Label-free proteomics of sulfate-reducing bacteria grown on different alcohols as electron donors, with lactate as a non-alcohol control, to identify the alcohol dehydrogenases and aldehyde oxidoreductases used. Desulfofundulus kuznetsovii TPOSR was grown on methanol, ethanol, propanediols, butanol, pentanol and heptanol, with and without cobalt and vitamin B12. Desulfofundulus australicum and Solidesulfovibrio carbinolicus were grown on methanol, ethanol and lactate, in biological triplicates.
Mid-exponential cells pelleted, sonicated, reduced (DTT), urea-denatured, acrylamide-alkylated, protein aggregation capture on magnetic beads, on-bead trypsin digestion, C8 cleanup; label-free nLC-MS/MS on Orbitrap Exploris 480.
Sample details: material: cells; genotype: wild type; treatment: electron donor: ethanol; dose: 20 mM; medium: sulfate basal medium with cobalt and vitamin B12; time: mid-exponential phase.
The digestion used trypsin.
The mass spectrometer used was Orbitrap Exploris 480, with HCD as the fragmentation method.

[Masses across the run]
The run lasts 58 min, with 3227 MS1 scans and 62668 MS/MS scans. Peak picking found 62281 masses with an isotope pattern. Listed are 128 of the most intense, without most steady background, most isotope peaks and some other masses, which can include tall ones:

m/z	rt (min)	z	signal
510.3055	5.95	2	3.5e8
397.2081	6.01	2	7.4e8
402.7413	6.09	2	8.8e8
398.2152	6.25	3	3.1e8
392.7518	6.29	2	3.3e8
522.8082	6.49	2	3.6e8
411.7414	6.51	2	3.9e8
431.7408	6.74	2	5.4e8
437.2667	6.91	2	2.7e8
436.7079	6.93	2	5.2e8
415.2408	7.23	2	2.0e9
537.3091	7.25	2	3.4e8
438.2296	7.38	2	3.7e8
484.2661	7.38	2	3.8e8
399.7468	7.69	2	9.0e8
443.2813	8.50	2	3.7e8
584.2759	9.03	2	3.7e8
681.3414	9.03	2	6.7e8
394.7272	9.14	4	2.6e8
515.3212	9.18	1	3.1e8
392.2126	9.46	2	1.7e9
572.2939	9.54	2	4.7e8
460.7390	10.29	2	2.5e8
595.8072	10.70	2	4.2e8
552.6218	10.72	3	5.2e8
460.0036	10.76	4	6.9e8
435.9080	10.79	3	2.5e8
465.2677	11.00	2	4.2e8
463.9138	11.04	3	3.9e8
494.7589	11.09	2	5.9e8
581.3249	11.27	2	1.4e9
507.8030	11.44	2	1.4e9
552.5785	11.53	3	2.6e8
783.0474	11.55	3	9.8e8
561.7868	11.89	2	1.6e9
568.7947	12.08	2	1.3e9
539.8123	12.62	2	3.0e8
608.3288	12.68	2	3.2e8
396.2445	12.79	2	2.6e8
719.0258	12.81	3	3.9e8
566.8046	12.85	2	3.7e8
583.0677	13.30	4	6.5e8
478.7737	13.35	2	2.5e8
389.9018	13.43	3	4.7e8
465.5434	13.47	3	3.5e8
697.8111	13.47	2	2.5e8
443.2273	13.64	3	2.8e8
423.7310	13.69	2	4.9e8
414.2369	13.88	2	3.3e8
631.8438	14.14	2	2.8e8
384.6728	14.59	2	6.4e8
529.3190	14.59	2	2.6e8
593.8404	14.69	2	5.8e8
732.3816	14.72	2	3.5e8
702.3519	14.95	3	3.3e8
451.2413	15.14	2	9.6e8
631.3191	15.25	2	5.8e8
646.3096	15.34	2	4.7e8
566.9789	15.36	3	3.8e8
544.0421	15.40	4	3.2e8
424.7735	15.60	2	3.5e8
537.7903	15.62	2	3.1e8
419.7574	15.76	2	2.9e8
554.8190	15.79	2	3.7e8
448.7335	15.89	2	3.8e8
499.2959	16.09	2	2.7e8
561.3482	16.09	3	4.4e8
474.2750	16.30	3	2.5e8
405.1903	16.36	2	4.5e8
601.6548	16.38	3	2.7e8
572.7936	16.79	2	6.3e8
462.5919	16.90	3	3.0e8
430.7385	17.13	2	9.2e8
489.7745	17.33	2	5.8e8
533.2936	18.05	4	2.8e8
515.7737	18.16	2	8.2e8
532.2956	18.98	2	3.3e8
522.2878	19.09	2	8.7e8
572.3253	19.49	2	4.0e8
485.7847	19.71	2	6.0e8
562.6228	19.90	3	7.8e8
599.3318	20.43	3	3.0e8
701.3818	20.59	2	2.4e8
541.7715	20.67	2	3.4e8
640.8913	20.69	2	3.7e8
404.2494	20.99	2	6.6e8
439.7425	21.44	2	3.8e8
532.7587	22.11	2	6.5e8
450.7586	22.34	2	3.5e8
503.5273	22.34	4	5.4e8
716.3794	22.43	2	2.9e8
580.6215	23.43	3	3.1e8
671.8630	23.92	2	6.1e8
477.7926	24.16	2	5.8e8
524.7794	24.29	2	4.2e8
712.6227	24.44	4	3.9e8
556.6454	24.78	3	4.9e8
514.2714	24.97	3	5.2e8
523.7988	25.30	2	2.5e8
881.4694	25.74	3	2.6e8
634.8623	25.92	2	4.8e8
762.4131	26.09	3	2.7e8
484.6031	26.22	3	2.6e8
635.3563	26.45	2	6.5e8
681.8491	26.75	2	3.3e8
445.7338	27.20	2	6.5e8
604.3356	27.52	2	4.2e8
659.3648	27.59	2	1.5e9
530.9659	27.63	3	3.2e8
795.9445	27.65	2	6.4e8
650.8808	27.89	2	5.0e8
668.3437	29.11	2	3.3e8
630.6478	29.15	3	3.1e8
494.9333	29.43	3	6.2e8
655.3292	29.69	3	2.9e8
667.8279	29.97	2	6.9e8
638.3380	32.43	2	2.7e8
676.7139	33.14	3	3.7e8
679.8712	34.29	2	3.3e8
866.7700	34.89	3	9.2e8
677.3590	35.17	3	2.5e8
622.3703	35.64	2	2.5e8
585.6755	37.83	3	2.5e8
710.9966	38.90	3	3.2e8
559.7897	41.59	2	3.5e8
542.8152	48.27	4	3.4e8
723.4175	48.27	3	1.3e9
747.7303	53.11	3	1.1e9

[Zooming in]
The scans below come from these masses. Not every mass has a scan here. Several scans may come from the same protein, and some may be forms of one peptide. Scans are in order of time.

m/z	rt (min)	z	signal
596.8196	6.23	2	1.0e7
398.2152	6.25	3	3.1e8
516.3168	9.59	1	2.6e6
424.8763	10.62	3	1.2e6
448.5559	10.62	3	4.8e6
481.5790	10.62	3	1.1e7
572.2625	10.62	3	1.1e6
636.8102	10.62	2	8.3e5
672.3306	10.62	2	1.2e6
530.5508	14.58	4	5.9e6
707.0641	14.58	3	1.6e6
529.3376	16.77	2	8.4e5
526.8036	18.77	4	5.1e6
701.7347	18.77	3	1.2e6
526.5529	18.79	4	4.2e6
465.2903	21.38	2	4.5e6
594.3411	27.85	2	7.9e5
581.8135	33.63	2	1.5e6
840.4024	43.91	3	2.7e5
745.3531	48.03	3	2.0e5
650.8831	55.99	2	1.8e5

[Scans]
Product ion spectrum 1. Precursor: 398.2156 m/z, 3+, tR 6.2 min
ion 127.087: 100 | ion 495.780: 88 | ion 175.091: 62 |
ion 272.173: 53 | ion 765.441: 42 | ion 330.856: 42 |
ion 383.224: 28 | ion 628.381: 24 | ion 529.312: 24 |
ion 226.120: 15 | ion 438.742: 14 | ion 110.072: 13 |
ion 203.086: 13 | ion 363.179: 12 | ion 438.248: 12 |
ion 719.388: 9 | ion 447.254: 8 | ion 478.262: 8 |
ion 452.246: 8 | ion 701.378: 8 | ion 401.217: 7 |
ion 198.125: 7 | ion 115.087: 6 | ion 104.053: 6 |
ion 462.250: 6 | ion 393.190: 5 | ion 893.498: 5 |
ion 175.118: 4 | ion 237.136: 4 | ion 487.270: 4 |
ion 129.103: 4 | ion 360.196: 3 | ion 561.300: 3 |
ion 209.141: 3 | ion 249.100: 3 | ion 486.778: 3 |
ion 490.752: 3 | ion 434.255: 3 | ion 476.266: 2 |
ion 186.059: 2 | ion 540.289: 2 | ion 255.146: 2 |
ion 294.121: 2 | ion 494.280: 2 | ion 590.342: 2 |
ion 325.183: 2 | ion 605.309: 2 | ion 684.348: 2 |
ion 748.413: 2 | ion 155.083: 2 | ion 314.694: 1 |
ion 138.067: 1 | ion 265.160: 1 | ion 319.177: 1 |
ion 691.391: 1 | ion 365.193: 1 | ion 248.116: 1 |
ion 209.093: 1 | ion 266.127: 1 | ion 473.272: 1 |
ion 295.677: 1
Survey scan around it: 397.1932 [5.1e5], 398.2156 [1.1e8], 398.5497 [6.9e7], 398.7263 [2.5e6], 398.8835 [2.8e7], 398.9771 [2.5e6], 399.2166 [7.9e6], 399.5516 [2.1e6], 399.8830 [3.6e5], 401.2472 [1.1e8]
Marked peaks: 175.118 y1 +R | 272.173 y2 +P | 401.217 y3 +E | 529.312 y4 +K | 265.160 y4²⁺ | 628.381 y5 +V | 314.694 y5²⁺ | 765.441 y6 +H | 383.224 y6²⁺ | 893.498 y7 +Q | 447.254 y7²⁺ | 495.780 y8²⁺ +P | 330.856 y8³⁺ | 561.300 y9²⁺ +M | 203.086 b2 +AM | 255.146 y2-NH3 | 748.413 y6-NH3 | 438.248 y7-H2O²⁺ | 438.742 y7-NH3²⁺ | 486.778 y8-H2O²⁺ | 487.270 y8-NH3²⁺ | 175.091 a2 | 198.125 internal PQ-CO | 209.141 internal HV-CO | 226.120 internal PQ | 237.136 internal HV | 266.127 internal QH | 363.179 internal PQH | 365.193 internal QHV | 462.250 internal PQHV | 590.342 internal PQHVK | 719.388 internal PQHVKE | 104.053 imm. M | 110.072 imm. H
Potential peptides:
  AMPQHVKEPR - 0.99

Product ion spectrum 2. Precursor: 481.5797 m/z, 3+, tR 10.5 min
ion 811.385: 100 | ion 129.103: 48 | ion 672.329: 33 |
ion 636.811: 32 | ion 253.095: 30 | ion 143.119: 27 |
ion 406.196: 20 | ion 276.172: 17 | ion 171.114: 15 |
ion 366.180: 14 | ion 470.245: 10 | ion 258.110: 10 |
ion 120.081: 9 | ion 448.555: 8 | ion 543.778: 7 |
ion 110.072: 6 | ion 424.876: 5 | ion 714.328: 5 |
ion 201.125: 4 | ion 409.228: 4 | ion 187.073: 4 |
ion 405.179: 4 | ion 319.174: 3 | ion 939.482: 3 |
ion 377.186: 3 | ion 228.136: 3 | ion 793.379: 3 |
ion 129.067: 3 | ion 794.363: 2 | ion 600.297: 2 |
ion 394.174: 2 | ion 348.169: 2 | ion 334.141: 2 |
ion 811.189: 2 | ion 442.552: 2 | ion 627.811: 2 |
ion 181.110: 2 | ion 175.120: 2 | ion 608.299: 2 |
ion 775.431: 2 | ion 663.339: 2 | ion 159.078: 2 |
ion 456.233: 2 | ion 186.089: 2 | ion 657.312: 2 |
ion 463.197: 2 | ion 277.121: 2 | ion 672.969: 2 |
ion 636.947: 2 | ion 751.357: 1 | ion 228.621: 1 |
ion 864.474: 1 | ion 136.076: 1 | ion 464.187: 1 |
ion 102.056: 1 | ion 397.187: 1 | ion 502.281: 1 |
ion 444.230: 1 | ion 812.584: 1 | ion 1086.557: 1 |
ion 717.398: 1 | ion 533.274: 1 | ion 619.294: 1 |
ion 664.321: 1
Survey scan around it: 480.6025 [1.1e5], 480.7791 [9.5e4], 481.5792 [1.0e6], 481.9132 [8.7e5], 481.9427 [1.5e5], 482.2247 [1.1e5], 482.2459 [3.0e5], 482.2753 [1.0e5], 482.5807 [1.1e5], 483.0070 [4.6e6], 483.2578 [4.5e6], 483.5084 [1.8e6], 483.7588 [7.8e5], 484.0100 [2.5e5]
Marked peaks: 175.120 y1 +R | 319.174 y3 +SG | 456.233 y4 +H | 228.621 y4²⁺ | 657.312 y7 +GGS | 714.328 y8 +G | 811.385 y9 +P | 406.196 y9²⁺ | 939.482 y10 +K | 470.245 y10²⁺ | 1086.557 y11 +F | 543.778 y11²⁺ | 608.299 y12²⁺ +E | 636.811 y13²⁺ +G | 424.876 y13³⁺ | 672.329 y14²⁺ +A | 448.555 y14³⁺ | 171.114 b2 +VA | 228.136 b3 +G | 793.379 y9-H2O | 794.363 y9-NH3 | 397.187 y9-H2O²⁺ | 627.811 y13-H2O²⁺ | 143.119 a2 | 129.067 internal AG | 159.078 internal GE-CO | 187.073 internal GE | 258.110 internal AGE | 276.172 internal FK | 277.121 internal EF | 334.141 internal GEF | 405.179 internal AGEF | 102.056 imm. E | 110.072 imm. H | 120.081 imm. F
Potential peptides:
  VAGEFKPGGGSHSGR - 0.99

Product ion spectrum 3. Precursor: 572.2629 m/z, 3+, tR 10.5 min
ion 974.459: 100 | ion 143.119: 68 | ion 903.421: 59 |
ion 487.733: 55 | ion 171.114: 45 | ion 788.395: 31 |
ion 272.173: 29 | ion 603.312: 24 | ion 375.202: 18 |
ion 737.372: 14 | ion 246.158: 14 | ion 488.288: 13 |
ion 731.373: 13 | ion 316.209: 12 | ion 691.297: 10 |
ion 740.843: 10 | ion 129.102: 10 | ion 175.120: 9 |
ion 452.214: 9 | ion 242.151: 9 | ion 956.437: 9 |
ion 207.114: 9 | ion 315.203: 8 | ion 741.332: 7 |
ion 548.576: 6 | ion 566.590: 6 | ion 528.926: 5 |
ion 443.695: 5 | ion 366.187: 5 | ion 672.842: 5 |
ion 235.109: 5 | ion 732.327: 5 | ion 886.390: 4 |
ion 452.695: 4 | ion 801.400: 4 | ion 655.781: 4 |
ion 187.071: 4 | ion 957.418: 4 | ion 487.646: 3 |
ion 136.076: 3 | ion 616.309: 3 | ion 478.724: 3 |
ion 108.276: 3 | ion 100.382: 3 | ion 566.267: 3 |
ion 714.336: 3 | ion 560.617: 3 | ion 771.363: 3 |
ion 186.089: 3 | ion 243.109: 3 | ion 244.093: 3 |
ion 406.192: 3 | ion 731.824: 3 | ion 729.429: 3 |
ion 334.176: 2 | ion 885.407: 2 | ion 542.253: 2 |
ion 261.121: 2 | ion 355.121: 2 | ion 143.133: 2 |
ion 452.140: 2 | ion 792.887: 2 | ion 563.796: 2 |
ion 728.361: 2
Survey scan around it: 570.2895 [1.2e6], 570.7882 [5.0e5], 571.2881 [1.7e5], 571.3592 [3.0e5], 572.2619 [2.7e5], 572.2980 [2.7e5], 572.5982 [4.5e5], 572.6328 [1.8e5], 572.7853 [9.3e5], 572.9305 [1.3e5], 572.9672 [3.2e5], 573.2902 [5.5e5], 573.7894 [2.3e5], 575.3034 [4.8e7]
Marked peaks: 175.120 y1 +R | 714.336 y8 | 406.192 y9²⁺ +P | 655.781 y13²⁺ | 691.297 y14²⁺ +A | 740.843 y15²⁺ +V | 548.576 y16³⁺ +Y | 235.109 b2 +AY | 334.176 b3 +V | 452.695 b8²⁺ | 731.824 y15-H2O²⁺ | 732.327 y15-NH3²⁺ | 886.390 b8-H2O | 443.695 b8-H2O²⁺ | 207.114 a2 | 566.590 parent-NH3³⁺ | 136.076 imm. Y
Potential peptides:
  AYVAGEFKPGGGSHSGR + a calcium ion in place of two protons (+37.947 Da) (site open) - 0.35
  another sequence or form - 0.65

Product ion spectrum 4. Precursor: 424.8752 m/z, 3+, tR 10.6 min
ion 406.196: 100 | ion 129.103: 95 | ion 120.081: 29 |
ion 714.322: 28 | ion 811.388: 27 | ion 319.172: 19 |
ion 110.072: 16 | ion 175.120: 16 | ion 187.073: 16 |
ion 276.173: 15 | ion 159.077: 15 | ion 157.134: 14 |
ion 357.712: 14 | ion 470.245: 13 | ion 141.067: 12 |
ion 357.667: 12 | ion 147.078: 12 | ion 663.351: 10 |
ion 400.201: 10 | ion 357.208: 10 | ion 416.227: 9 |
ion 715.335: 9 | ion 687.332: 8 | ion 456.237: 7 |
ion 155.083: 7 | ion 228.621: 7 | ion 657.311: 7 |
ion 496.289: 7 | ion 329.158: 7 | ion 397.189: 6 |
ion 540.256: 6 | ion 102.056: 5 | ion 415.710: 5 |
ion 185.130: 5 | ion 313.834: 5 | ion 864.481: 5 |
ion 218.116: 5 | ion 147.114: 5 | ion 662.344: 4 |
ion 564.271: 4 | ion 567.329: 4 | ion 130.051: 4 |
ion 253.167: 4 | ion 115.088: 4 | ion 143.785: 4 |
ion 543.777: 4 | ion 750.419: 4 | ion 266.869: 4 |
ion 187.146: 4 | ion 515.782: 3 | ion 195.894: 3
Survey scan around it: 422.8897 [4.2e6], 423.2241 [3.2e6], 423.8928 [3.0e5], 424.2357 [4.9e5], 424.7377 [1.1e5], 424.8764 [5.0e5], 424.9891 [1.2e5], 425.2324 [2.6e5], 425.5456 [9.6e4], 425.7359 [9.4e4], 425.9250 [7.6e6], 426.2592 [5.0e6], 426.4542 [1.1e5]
Against scan 2, this peptide measures about 170.11 Da lighter. The two peak together, so the shorter may have broken off the longer in the ion source. The peaks in common include scan 2's y3, y4, y4²⁺, y7, y9, y9²⁺, y10²⁺ and y11²⁺.
Marked peaks: 175.120 y1 +R | 319.172 y3 +SG | 456.237 y4 +H | 228.621 y4²⁺ | 657.311 y7 +GGS | 329.158 y7²⁺ | 357.667 y8²⁺ +G | 811.388 y9 +P | 406.196 y9²⁺ | 470.245 y10²⁺ +K | 313.834 y10³⁺ | 543.777 y11²⁺ +F | 187.073 b2 +GE | 397.189 y9-H2O²⁺ | 159.077 a2 | 155.083 internal PG | 276.173 internal FK | 102.056 imm. E | 110.072 imm. H | 120.081 imm. F
Potential peptides:
  GEFKPGGGSHSGR - 0.99

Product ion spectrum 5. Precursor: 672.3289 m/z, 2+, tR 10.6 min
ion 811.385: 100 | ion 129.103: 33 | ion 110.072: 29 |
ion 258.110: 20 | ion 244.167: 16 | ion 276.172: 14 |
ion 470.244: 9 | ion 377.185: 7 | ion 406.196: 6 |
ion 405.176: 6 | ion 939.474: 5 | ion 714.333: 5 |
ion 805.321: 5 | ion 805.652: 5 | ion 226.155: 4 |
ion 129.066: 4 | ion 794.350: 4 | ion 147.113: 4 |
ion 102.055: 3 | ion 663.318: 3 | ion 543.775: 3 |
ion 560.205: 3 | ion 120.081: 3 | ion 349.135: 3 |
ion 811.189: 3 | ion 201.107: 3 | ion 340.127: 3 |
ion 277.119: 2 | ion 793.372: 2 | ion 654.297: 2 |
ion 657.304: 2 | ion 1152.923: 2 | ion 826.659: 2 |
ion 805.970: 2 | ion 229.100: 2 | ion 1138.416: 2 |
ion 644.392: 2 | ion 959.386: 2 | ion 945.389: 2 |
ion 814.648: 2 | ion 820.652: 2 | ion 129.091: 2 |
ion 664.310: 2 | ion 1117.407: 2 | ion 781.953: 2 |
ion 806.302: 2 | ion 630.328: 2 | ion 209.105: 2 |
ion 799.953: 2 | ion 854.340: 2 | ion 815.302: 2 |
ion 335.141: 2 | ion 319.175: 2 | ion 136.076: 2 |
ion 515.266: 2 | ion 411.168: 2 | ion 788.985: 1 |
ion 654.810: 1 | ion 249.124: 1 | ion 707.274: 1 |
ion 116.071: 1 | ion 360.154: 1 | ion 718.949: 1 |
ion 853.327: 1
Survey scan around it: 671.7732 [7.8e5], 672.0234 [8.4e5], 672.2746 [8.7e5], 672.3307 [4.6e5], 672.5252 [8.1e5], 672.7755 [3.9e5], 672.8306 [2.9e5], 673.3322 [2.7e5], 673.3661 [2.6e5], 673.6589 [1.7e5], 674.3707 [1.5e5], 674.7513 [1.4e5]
Against scan 4, the neutral mass is about 71.04 Da heavier. The two peak together, so the shorter may have broken off the longer in the ion source. Shared peaks include that scan's y3, y7, y9, y9²⁺, y10²⁺ and y11²⁺. Moved by the same mass: scan 4's b2 to 258.110 (b3 here).
Marked peaks: 319.175 y3 +SGR | 657.304 y7 | 714.333 y8 +G | 811.385 y9 +P | 406.196 y9²⁺ | 939.474 y10 +K | 470.244 y10²⁺ | 543.775 y11²⁺ +F | 129.066 b2 +AG | 258.110 b3 +E | 405.176 b4 +F | 630.328 b6 +KP | 793.372 y9-H2O | 794.350 y9-NH3 | 515.266 b5-H2O | 377.185 a4 | 663.318 parent-H2O²⁺ | 226.155 internal KP | 249.124 internal EF-CO | 276.172 internal FK | 277.119 internal EF | 102.055 imm. E | 110.072 imm. H | 120.081 imm. F
Potential peptides:
  AGEFKPGGGSHSGR - 0.99

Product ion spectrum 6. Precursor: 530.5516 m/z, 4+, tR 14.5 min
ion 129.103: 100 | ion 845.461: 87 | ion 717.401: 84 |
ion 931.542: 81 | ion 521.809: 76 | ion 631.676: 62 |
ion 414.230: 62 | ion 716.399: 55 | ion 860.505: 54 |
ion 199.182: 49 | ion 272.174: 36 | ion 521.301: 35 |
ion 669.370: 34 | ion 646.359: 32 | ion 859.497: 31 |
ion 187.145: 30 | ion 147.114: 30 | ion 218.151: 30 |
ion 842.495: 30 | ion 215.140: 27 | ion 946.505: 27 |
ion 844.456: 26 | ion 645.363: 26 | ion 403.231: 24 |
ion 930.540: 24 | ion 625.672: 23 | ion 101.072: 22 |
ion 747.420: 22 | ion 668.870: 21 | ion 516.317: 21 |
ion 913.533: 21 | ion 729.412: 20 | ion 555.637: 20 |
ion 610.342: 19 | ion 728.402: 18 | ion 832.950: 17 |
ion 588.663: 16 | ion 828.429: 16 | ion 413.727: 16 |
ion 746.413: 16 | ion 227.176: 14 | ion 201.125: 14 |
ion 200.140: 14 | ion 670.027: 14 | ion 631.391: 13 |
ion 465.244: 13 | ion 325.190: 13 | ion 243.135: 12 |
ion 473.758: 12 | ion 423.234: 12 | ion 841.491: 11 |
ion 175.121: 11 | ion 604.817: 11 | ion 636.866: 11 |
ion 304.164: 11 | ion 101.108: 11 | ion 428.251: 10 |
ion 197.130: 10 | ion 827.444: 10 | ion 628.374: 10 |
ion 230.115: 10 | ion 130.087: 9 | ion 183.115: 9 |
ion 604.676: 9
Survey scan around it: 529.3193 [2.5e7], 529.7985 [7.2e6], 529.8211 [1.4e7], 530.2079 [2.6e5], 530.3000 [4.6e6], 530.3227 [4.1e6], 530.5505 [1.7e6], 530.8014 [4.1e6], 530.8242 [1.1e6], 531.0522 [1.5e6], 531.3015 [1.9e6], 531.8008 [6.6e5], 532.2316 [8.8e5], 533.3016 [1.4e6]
Compared with scan 1, this peptide measures about 926.55 Da heavier. Recurring here: that scan's y1, y2 and y5.
Marked peaks: 175.121 y1 +R | 272.174 y2 +P | 628.374 y5 +VKE | 604.817 y10²⁺ | 668.870 y11²⁺ +K | 832.950 y14²⁺ +TNI | 555.637 y14³⁺ | 588.663 y15³⁺ +V | 631.676 y16³⁺ +E | 669.370 y17³⁺ +L | 227.176 b2 +LL | 746.413 b13²⁺ | 747.420 y6-H2O | 636.866 y11-CH4SO²⁺ | 716.399 y12-H2O²⁺ | 199.182 a2 | 428.251 internal VTNI | 101.072 imm. Q | 101.108 imm. K
Potential peptides:
  LLEVTNIKAM[+15.9949]PQHVKEPR - 0.99
Likely interfering peptide: LTQAEIVER (2+), giving 215.140 b2 | 304.164 y2 | 403.231 y3 | 516.317 y4 | 645.363 y5 | 844.456 y7

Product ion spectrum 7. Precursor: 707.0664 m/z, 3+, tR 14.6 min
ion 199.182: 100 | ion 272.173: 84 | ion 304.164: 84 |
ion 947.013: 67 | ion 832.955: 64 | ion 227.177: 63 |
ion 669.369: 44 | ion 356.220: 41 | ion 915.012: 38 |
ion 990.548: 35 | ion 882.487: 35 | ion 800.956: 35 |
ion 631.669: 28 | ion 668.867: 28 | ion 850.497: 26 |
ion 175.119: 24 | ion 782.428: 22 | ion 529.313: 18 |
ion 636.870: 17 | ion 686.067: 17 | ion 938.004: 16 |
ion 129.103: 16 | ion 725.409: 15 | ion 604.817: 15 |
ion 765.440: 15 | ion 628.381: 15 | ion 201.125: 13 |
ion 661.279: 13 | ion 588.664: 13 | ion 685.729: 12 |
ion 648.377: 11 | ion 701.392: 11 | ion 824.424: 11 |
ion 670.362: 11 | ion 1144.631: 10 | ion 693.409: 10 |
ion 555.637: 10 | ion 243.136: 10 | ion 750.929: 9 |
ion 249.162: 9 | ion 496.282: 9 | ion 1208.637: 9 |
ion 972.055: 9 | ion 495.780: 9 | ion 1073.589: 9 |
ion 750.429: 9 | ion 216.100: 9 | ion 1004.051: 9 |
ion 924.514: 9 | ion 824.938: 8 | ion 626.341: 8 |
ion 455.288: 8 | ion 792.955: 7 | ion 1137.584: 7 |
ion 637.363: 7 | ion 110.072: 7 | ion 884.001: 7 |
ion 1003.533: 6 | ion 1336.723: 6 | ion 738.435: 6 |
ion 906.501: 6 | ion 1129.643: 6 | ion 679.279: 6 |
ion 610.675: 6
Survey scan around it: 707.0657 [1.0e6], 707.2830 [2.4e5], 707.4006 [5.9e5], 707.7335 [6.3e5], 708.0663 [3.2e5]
The same neutral mass as scan 6, at another charge and at about the same time. Recurring here: scan 6's b2, y1, y2, y5, y10²⁺, y11²⁺, y14²⁺ and y15³⁺.
Marked peaks: 175.119 y1 +R | 272.173 y2 +P | 529.313 y4 +KE | 628.381 y5 +V | 765.440 y6 +H | 990.548 y8 +PQ | 495.780 y8²⁺ | 1137.584 y9 +M[+15.9949] | 1208.637 y10 +A | 604.817 y10²⁺ | 1336.723 y11 +K | 668.867 y11²⁺ | 725.409 y12²⁺ +I | 782.428 y13²⁺ +N | 832.955 y14²⁺ +T | 882.487 y15²⁺ +V | 588.664 y15³⁺ | 947.013 y16²⁺ +E | 227.177 b2 +LL | 356.220 b3 +E | 455.288 b4 +V | 1129.643 b10 | 924.514 b16²⁺ | 1073.589 y9-CH4SO | 1144.631 y10-CH4SO | 636.870 y11-CH4SO²⁺ | 693.409 y12-CH4SO²⁺ | 750.429 y13-CH4SO²⁺ | 800.956 y14-CH4SO²⁺ | 915.012 y16-CH4SO²⁺ | 938.004 y16-H2O²⁺ | 669.369 b12-NH3²⁺ | 199.182 a2 | 685.729 parent-CH4SO³⁺ | 701.392 parent-NH3³⁺ | 201.125 internal VT | 216.100 internal TN | 243.136 internal LE | 110.072 imm. H | 496.282 y8²⁺+i | 686.067 parent-CH4SO³⁺+i | 750.929 y13-CH4SO²⁺+i
Potential peptides:
  LLEVTNIKAM[+15.9949]PQHVKEPR - 0.99

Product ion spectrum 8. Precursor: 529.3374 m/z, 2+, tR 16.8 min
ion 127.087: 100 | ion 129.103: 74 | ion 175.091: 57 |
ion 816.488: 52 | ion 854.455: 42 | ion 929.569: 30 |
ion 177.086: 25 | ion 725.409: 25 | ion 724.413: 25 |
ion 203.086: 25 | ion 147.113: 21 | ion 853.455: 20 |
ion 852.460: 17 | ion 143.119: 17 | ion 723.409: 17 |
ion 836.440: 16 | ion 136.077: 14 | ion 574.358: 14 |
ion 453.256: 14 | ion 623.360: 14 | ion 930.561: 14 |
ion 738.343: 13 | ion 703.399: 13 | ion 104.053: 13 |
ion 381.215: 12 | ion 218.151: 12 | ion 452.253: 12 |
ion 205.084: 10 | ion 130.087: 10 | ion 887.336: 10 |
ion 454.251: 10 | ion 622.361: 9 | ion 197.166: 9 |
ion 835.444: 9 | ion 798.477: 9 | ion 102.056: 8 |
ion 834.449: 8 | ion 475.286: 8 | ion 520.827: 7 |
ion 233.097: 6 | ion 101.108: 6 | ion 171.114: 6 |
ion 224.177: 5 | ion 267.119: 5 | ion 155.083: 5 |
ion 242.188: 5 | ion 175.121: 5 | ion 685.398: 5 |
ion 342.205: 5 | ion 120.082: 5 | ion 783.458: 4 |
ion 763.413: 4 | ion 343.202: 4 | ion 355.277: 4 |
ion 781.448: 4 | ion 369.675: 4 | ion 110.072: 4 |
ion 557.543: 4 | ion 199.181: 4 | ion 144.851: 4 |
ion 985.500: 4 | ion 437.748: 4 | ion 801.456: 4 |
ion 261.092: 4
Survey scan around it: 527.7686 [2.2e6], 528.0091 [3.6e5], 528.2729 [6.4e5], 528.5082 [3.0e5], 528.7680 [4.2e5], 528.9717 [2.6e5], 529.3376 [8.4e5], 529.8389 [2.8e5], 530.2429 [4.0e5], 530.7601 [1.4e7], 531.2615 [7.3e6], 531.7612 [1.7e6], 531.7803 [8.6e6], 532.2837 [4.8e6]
Marked peaks: 147.113 y1 +K | 475.286 y4 +TNI | 574.358 y5 +V | 703.399 y6 +E | 816.488 y7 +L | 929.569 y8 +L | 242.188 b2 +KL | 355.277 b3 +L | 798.477 b7 | 129.103 y1-H2O | 130.087 y1-NH3 | 685.398 y6-H2O | 343.202 y6-H2O²⁺ | 224.177 b2-H2O | 781.448 b7-NH3 | 101.108 a1 | 520.827 parent-NH3²⁺ | 342.205 internal LEV | 102.056 imm. E
Potential peptides:
  KLLEVTNIK - 0.98

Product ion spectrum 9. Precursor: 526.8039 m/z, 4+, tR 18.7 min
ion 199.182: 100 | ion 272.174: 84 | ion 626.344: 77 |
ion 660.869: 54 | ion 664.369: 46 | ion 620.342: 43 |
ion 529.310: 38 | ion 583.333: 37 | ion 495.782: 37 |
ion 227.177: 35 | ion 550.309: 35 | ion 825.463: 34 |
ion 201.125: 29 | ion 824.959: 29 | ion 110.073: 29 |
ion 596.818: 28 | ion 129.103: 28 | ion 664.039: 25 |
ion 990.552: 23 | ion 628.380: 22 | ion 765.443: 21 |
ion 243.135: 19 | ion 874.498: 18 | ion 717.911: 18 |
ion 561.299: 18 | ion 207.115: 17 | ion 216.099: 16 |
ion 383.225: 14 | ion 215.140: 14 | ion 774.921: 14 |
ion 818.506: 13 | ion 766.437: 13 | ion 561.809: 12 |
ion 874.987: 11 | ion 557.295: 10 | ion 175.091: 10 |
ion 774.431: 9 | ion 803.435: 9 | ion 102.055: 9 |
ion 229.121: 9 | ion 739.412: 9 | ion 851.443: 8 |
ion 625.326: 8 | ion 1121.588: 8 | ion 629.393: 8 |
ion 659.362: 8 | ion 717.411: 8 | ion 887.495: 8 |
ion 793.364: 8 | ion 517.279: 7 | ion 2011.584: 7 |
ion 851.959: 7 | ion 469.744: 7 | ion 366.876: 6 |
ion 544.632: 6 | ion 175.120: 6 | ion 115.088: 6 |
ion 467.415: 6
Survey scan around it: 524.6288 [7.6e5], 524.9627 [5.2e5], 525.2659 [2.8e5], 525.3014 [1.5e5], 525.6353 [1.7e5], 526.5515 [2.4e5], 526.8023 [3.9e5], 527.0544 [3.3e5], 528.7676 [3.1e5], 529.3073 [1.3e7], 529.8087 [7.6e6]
Marked peaks: 175.120 y1 +R | 272.174 y2 +P | 529.310 y4 +KE | 628.380 y5 +V | 765.443 y6 +H | 383.225 y6²⁺ | 990.552 y8 +PQ | 495.782 y8²⁺ | 1121.588 y9 +M | 561.299 y9²⁺ | 596.818 y10²⁺ +A | 660.869 y11²⁺ +K | 717.411 y12²⁺ +I | 774.431 y13²⁺ +N | 824.959 y14²⁺ +T | 550.309 y14³⁺ | 874.498 y15²⁺ +V | 583.333 y15³⁺ | 626.344 y16³⁺ +E | 664.039 y17³⁺ +L | 227.177 b2 +LL | 766.437 b7-NH3 | 199.182 a2 | 201.125 internal VT | 215.140 internal LE-CO | 216.099 internal TN | 229.121 internal EV | 243.135 internal LE | 102.055 imm. E | 110.073 imm. H | 664.369 y17³⁺+i | 717.911 y12²⁺+i | 825.463 y14²⁺+i
Potential peptides:
  LLEVTNIKAMPQHVKEPR picked at isotope +1 - 0.99

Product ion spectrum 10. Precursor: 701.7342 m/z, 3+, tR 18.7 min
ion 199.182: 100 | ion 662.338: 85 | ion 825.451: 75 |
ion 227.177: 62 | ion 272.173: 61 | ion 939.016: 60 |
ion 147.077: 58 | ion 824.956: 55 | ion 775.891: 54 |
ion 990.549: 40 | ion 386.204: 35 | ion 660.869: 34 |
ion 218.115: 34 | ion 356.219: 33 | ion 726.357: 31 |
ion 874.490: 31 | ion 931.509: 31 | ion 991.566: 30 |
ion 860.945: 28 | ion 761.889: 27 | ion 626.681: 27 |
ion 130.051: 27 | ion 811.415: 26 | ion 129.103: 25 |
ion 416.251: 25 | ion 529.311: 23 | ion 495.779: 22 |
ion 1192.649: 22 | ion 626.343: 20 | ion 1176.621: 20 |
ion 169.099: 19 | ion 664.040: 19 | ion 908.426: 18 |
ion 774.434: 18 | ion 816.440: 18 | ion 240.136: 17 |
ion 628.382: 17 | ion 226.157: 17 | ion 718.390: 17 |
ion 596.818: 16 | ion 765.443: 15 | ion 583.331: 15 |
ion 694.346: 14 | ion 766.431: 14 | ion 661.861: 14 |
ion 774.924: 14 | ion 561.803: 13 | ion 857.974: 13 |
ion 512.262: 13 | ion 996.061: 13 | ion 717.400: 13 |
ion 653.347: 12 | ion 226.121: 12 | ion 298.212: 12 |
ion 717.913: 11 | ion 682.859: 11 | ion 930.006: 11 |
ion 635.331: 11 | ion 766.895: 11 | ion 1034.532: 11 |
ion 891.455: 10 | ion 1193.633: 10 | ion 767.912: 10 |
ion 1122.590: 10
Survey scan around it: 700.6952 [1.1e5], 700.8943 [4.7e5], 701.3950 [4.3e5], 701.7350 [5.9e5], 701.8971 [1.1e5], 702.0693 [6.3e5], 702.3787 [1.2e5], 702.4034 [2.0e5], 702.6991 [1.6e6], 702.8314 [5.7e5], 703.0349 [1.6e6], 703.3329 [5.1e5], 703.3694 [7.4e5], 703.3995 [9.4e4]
Relative to scan 6, the neutral mass is about 16.00 Da lighter. Recurring here: that scan's b2, y2 and y5. Shifted by that mass, divided by the ion's charge: scan 6's y10²⁺ to 596.818, y11²⁺ to 660.869, y14²⁺ to 824.956, y15³⁺ to 583.331, y16³⁺ to 626.343.
Marked peaks: 272.173 y2 +PR | 529.311 y4 +KE | 628.382 y5 +V | 765.443 y6 +H | 990.549 y8 +PQ | 495.779 y8²⁺ | 596.818 y10²⁺ +AM | 660.869 y11²⁺ +K | 717.400 y12²⁺ +I | 774.434 y13²⁺ +N | 824.956 y14²⁺ +T | 874.490 y15²⁺ +V | 583.331 y15³⁺ | 939.016 y16²⁺ +E | 626.343 y16³⁺ | 664.040 y17³⁺ +L | 227.177 b2 +LL | 356.219 b3 +E | 816.440 y14-NH3²⁺ | 930.006 y16-H2O²⁺ | 653.347 b6-NH3 | 766.431 b7-NH3 | 199.182 a2 | 626.681 y16³⁺+i | 825.451 y14²⁺+i
Potential peptides:
  LLEVTNIKAMPQHVKEPR - 0.99

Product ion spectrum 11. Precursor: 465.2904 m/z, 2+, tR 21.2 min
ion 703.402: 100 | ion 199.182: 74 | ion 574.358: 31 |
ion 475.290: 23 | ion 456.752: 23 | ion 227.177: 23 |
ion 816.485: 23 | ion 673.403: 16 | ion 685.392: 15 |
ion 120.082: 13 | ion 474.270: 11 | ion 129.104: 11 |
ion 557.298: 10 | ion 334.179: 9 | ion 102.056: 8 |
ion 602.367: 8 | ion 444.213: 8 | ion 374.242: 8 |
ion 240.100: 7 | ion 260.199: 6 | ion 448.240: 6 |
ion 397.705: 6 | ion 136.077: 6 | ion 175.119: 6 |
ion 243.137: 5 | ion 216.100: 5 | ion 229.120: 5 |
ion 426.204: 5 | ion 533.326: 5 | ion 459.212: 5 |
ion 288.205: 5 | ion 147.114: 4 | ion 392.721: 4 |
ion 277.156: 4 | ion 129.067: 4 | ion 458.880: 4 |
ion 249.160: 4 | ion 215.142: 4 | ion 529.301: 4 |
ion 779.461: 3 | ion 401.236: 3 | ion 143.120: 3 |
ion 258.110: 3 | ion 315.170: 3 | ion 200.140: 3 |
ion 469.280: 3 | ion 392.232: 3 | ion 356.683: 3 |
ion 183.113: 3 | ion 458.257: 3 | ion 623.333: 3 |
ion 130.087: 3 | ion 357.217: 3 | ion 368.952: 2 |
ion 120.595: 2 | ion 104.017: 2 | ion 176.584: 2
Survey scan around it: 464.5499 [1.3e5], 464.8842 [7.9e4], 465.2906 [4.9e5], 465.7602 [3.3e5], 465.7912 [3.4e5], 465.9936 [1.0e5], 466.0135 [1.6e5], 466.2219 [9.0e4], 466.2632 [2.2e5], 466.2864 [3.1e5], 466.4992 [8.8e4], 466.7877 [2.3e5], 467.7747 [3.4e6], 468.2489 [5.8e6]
Compared with scan 8, the neutral mass is about 128.09 Da lighter. Shared peaks include scan 8's y1, y4, y5, y6 and y7. Moved by the same mass: that scan's b3 to 227.177 (b2 here).
Marked peaks: 147.114 y1 +K | 260.199 y2 +I | 374.242 y3 +N | 475.290 y4 +T | 574.358 y5 +V | 703.402 y6 +E | 816.485 y7 +L | 227.177 b2 +LL | 129.104 y1-H2O | 130.087 y1-NH3 | 357.217 y3-NH3 | 685.392 y6-H2O | 199.182 a2 | 215.142 internal LE-CO | 216.100 internal TN | 229.120 internal EV | 243.137 internal LE | 315.170 internal VTN | 444.213 internal EVTN | 102.056 imm. E
Potential peptides:
  LLEVTNIK - 0.99

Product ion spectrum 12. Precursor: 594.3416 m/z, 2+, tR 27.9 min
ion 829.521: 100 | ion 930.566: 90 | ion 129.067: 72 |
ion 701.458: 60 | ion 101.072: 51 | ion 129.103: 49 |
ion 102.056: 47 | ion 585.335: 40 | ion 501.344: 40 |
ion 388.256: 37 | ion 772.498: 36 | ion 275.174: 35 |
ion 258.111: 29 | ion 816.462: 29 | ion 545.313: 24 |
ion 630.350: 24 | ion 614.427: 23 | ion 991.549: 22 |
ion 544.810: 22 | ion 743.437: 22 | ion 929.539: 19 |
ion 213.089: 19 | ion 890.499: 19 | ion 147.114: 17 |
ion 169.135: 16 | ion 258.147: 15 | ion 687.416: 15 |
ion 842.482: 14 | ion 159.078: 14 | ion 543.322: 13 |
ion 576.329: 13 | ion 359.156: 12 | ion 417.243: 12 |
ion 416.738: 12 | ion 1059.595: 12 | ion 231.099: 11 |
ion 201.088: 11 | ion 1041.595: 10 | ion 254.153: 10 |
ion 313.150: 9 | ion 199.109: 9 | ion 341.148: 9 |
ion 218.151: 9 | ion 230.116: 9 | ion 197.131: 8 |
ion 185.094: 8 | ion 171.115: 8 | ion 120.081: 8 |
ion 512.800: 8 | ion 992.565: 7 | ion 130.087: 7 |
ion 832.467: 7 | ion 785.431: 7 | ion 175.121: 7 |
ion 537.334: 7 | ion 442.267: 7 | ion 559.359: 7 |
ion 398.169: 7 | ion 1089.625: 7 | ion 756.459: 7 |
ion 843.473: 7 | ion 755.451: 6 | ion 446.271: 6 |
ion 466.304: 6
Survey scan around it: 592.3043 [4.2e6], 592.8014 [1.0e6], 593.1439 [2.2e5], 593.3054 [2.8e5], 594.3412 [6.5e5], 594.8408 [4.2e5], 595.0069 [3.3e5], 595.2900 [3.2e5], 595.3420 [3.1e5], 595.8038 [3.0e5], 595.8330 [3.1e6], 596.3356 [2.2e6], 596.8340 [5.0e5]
Marked peaks: 147.114 y1 +K | 218.151 y2 +A | 275.174 y3 +G | 388.256 y4 +L | 501.344 y5 +L | 614.427 y6 +I | 701.458 y7 +S | 772.498 y8 +A | 829.521 y9 +G | 930.566 y10 +T | 1059.595 y11 +E | 129.067 b2 +GA | 258.111 b3 +E | 359.156 b4 +T | 129.103 y1-H2O | 130.087 y1-NH3 | 258.147 y3-NH3 | 1041.595 y11-H2O | 341.148 b4-H2O | 398.169 b5-H2O | 101.072 a2 | 230.116 a3 | 585.335 parent-H2O²⁺ | 159.078 internal TG | 171.115 internal LG | 201.088 internal AE | 213.089 internal ET-H2O | 231.099 internal ET | 102.056 imm. E
Potential peptides:
  GAETGASILLGAK - 0.99

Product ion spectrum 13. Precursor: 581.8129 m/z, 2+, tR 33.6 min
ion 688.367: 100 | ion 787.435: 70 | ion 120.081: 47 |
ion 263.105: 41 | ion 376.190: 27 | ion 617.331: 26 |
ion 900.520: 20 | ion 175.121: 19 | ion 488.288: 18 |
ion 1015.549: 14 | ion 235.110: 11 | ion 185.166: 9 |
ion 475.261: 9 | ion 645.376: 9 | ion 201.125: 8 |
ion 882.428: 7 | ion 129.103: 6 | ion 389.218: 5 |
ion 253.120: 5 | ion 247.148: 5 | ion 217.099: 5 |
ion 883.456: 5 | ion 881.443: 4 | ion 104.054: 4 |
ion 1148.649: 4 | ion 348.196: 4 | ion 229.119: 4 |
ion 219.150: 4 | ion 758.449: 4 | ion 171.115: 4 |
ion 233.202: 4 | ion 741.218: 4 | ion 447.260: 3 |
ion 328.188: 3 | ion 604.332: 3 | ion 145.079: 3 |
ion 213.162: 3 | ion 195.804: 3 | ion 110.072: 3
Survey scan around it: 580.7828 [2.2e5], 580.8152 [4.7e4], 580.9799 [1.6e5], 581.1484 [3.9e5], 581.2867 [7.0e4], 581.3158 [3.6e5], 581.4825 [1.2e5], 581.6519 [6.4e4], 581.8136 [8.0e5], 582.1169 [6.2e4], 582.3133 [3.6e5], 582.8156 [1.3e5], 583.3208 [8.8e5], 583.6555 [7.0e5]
Marked peaks: 175.121 y1 +R | 389.218 y3 +VD | 488.288 y4 +V | 617.331 y5 +E | 688.367 y6 +A | 787.435 y7 +V | 900.520 y8 +I | 1015.549 y9 +D | 263.105 b2 +FD | 376.190 b3 +I | 475.261 b4 +V | 235.110 a2 | 348.196 a3 | 447.260 a4 | 171.115 internal VA | 185.166 internal IV-CO | 201.125 internal DI-CO | 213.162 internal IV | 229.119 internal DI | 328.188 internal DIV | 120.081 imm. F
Potential peptides:
  FDIVAEVVDR - 0.99

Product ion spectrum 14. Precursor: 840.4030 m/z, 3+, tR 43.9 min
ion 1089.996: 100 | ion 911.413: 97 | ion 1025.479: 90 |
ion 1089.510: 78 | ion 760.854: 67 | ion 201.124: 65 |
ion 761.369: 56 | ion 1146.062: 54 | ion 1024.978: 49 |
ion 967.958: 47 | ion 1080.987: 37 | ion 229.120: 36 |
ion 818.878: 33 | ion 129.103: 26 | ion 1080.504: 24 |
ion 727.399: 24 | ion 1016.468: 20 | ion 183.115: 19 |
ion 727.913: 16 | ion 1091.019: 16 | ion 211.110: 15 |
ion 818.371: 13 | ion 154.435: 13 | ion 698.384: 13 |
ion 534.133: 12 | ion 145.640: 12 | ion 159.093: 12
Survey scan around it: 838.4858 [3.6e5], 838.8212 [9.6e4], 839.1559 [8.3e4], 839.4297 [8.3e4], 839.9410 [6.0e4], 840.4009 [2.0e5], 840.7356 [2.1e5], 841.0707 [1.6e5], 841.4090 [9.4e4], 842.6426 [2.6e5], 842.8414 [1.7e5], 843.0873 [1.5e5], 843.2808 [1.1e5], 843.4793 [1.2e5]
Marked peaks: 760.854 y11²⁺ | 818.371 y12²⁺ +D | 911.413 y13²⁺ +W | 967.958 y14²⁺ +I | 1024.978 y15²⁺ +N | 1089.510 y16²⁺ +E | 1146.062 y17²⁺ +I | 229.120 b2 +EV | 698.384 b6 | 1016.468 y15-NH3²⁺ | 1080.504 y16-H2O²⁺ | 1080.987 y16-NH3²⁺ | 211.110 b2-H2O | 201.124 a2 | 159.093 imm. W | 1025.479 y15²⁺+i
Potential peptides:
  EVIENIWDWWMEEGKNRER - 0.90

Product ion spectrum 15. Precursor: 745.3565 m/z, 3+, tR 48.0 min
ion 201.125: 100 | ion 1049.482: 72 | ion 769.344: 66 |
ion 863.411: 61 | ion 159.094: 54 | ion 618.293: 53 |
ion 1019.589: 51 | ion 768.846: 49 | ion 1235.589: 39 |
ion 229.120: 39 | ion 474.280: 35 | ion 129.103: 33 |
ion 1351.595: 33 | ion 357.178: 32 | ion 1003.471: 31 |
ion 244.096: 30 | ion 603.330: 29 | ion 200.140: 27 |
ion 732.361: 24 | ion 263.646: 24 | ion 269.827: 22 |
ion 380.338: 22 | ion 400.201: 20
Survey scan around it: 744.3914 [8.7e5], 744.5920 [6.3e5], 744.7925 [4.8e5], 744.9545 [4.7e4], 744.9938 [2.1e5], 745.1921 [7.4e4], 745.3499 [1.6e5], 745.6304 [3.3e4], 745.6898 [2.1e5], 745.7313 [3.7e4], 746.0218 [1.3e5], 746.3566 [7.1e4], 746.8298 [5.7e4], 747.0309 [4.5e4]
Relative to scan 14, this peptide measures about 285.14 Da lighter. Shared peaks include that scan's b2. Shifted by that mass, divided by the ion's charge: scan 14's y11²⁺ to 618.293 (y9²⁺ here), y13²⁺ to 768.846 (y11²⁺ here), y17²⁺ to 1003.471 (y15²⁺ here).
Marked peaks: 474.280 y4 | 603.330 y5 +E | 732.361 y6 +E | 863.411 y7 +M | 1049.482 y8 +W | 1235.589 y9 +W | 618.293 y9²⁺ | 768.846 y11²⁺ +WD | 1003.471 y15²⁺ | 229.120 b2 +EV | 201.125 a2 | 244.096 internal EN | 357.178 internal IEN | 159.094 imm. W | 769.344 y11²⁺+i
Potential peptides:
  EVIENIWDWWMEEGKNR - 0.99

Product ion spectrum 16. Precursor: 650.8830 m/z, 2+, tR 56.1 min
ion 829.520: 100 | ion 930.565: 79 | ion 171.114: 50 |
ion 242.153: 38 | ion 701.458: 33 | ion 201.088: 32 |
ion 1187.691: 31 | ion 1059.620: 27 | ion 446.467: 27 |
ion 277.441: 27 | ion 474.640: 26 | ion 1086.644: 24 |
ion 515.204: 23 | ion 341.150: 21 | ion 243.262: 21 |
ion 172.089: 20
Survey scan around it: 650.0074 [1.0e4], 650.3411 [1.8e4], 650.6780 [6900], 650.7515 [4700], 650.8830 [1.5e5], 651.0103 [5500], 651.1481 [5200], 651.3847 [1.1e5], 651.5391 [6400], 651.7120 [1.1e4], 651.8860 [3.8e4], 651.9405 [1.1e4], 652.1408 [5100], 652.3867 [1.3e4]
Relative to scan 12, the neutral mass is about 113.08 Da heavier. Recurring here: that scan's y7, y9 and y10. Moved by the same mass: that scan's b2 to 242.153 (b3 here).
Marked peaks: 701.458 y7 | 829.520 y9 +GA | 930.565 y10 +T | 1059.620 y11 +E | 1187.691 y13 +GA | 171.114 b2 +IG | 242.153 b3 +A | 201.088 internal AE
Potential peptides:
  IGAETGASILLGAK - 0.90

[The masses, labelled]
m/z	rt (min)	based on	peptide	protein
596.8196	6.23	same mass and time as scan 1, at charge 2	AMPQHVKEPR	dsrA
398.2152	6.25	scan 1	AMPQHVKEPR	dsrA
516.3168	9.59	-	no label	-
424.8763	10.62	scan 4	GEFKPGGGSHSGR	dsrA
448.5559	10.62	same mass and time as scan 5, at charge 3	AGEFKPGGGSHSGR	dsrA
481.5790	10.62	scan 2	VAGEFKPGGGSHSGR	dsrA
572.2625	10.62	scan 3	AYVAGEFKPGGGSHSGR + a calcium ion in place of two protons (+37.947 Da) (site open) (only a guess)	dsrA, if the peptide is right
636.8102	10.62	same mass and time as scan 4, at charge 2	GEFKPGGGSHSGR	dsrA
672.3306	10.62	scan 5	AGEFKPGGGSHSGR	dsrA
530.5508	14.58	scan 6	LLEVTNIKAM[+15.9949]PQHVKEPR	dsrA
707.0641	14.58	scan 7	LLEVTNIKAM[+15.9949]PQHVKEPR	dsrA
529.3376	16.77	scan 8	KLLEVTNIK	dsrA
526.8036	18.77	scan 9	LLEVTNIKAMPQHVKEPR picked at isotope +1	dsrA
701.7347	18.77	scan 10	LLEVTNIKAMPQHVKEPR	dsrA
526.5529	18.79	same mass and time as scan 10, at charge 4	LLEVTNIKAMPQHVKEPR	dsrA
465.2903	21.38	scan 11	LLEVTNIK	dsrA
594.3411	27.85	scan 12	GAETGASILLGAK	dsrA
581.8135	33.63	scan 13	FDIVAEVVDR	dsrA
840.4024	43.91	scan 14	EVIENIWDWWMEEGKNRER	dsrA
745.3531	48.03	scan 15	EVIENIWDWWMEEGKNR	dsrA
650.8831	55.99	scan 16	IGAETGASILLGAK	dsrA

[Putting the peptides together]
- Scans 1, 2, 4, 5, 6, 7, 8, 9, 10, 11, 12, 13, 14, 15 and 16: 12 peptides of Dissimilatory-type sulfite reductase subunit alpha (dsrA, A0A4P6I528, Solidesulfovibrio carbinolicus). These scans cover residues 255-269, 274-283, 319-332, 360-378 and 390-408 of its 437 residues. Scan 3 may belong here too.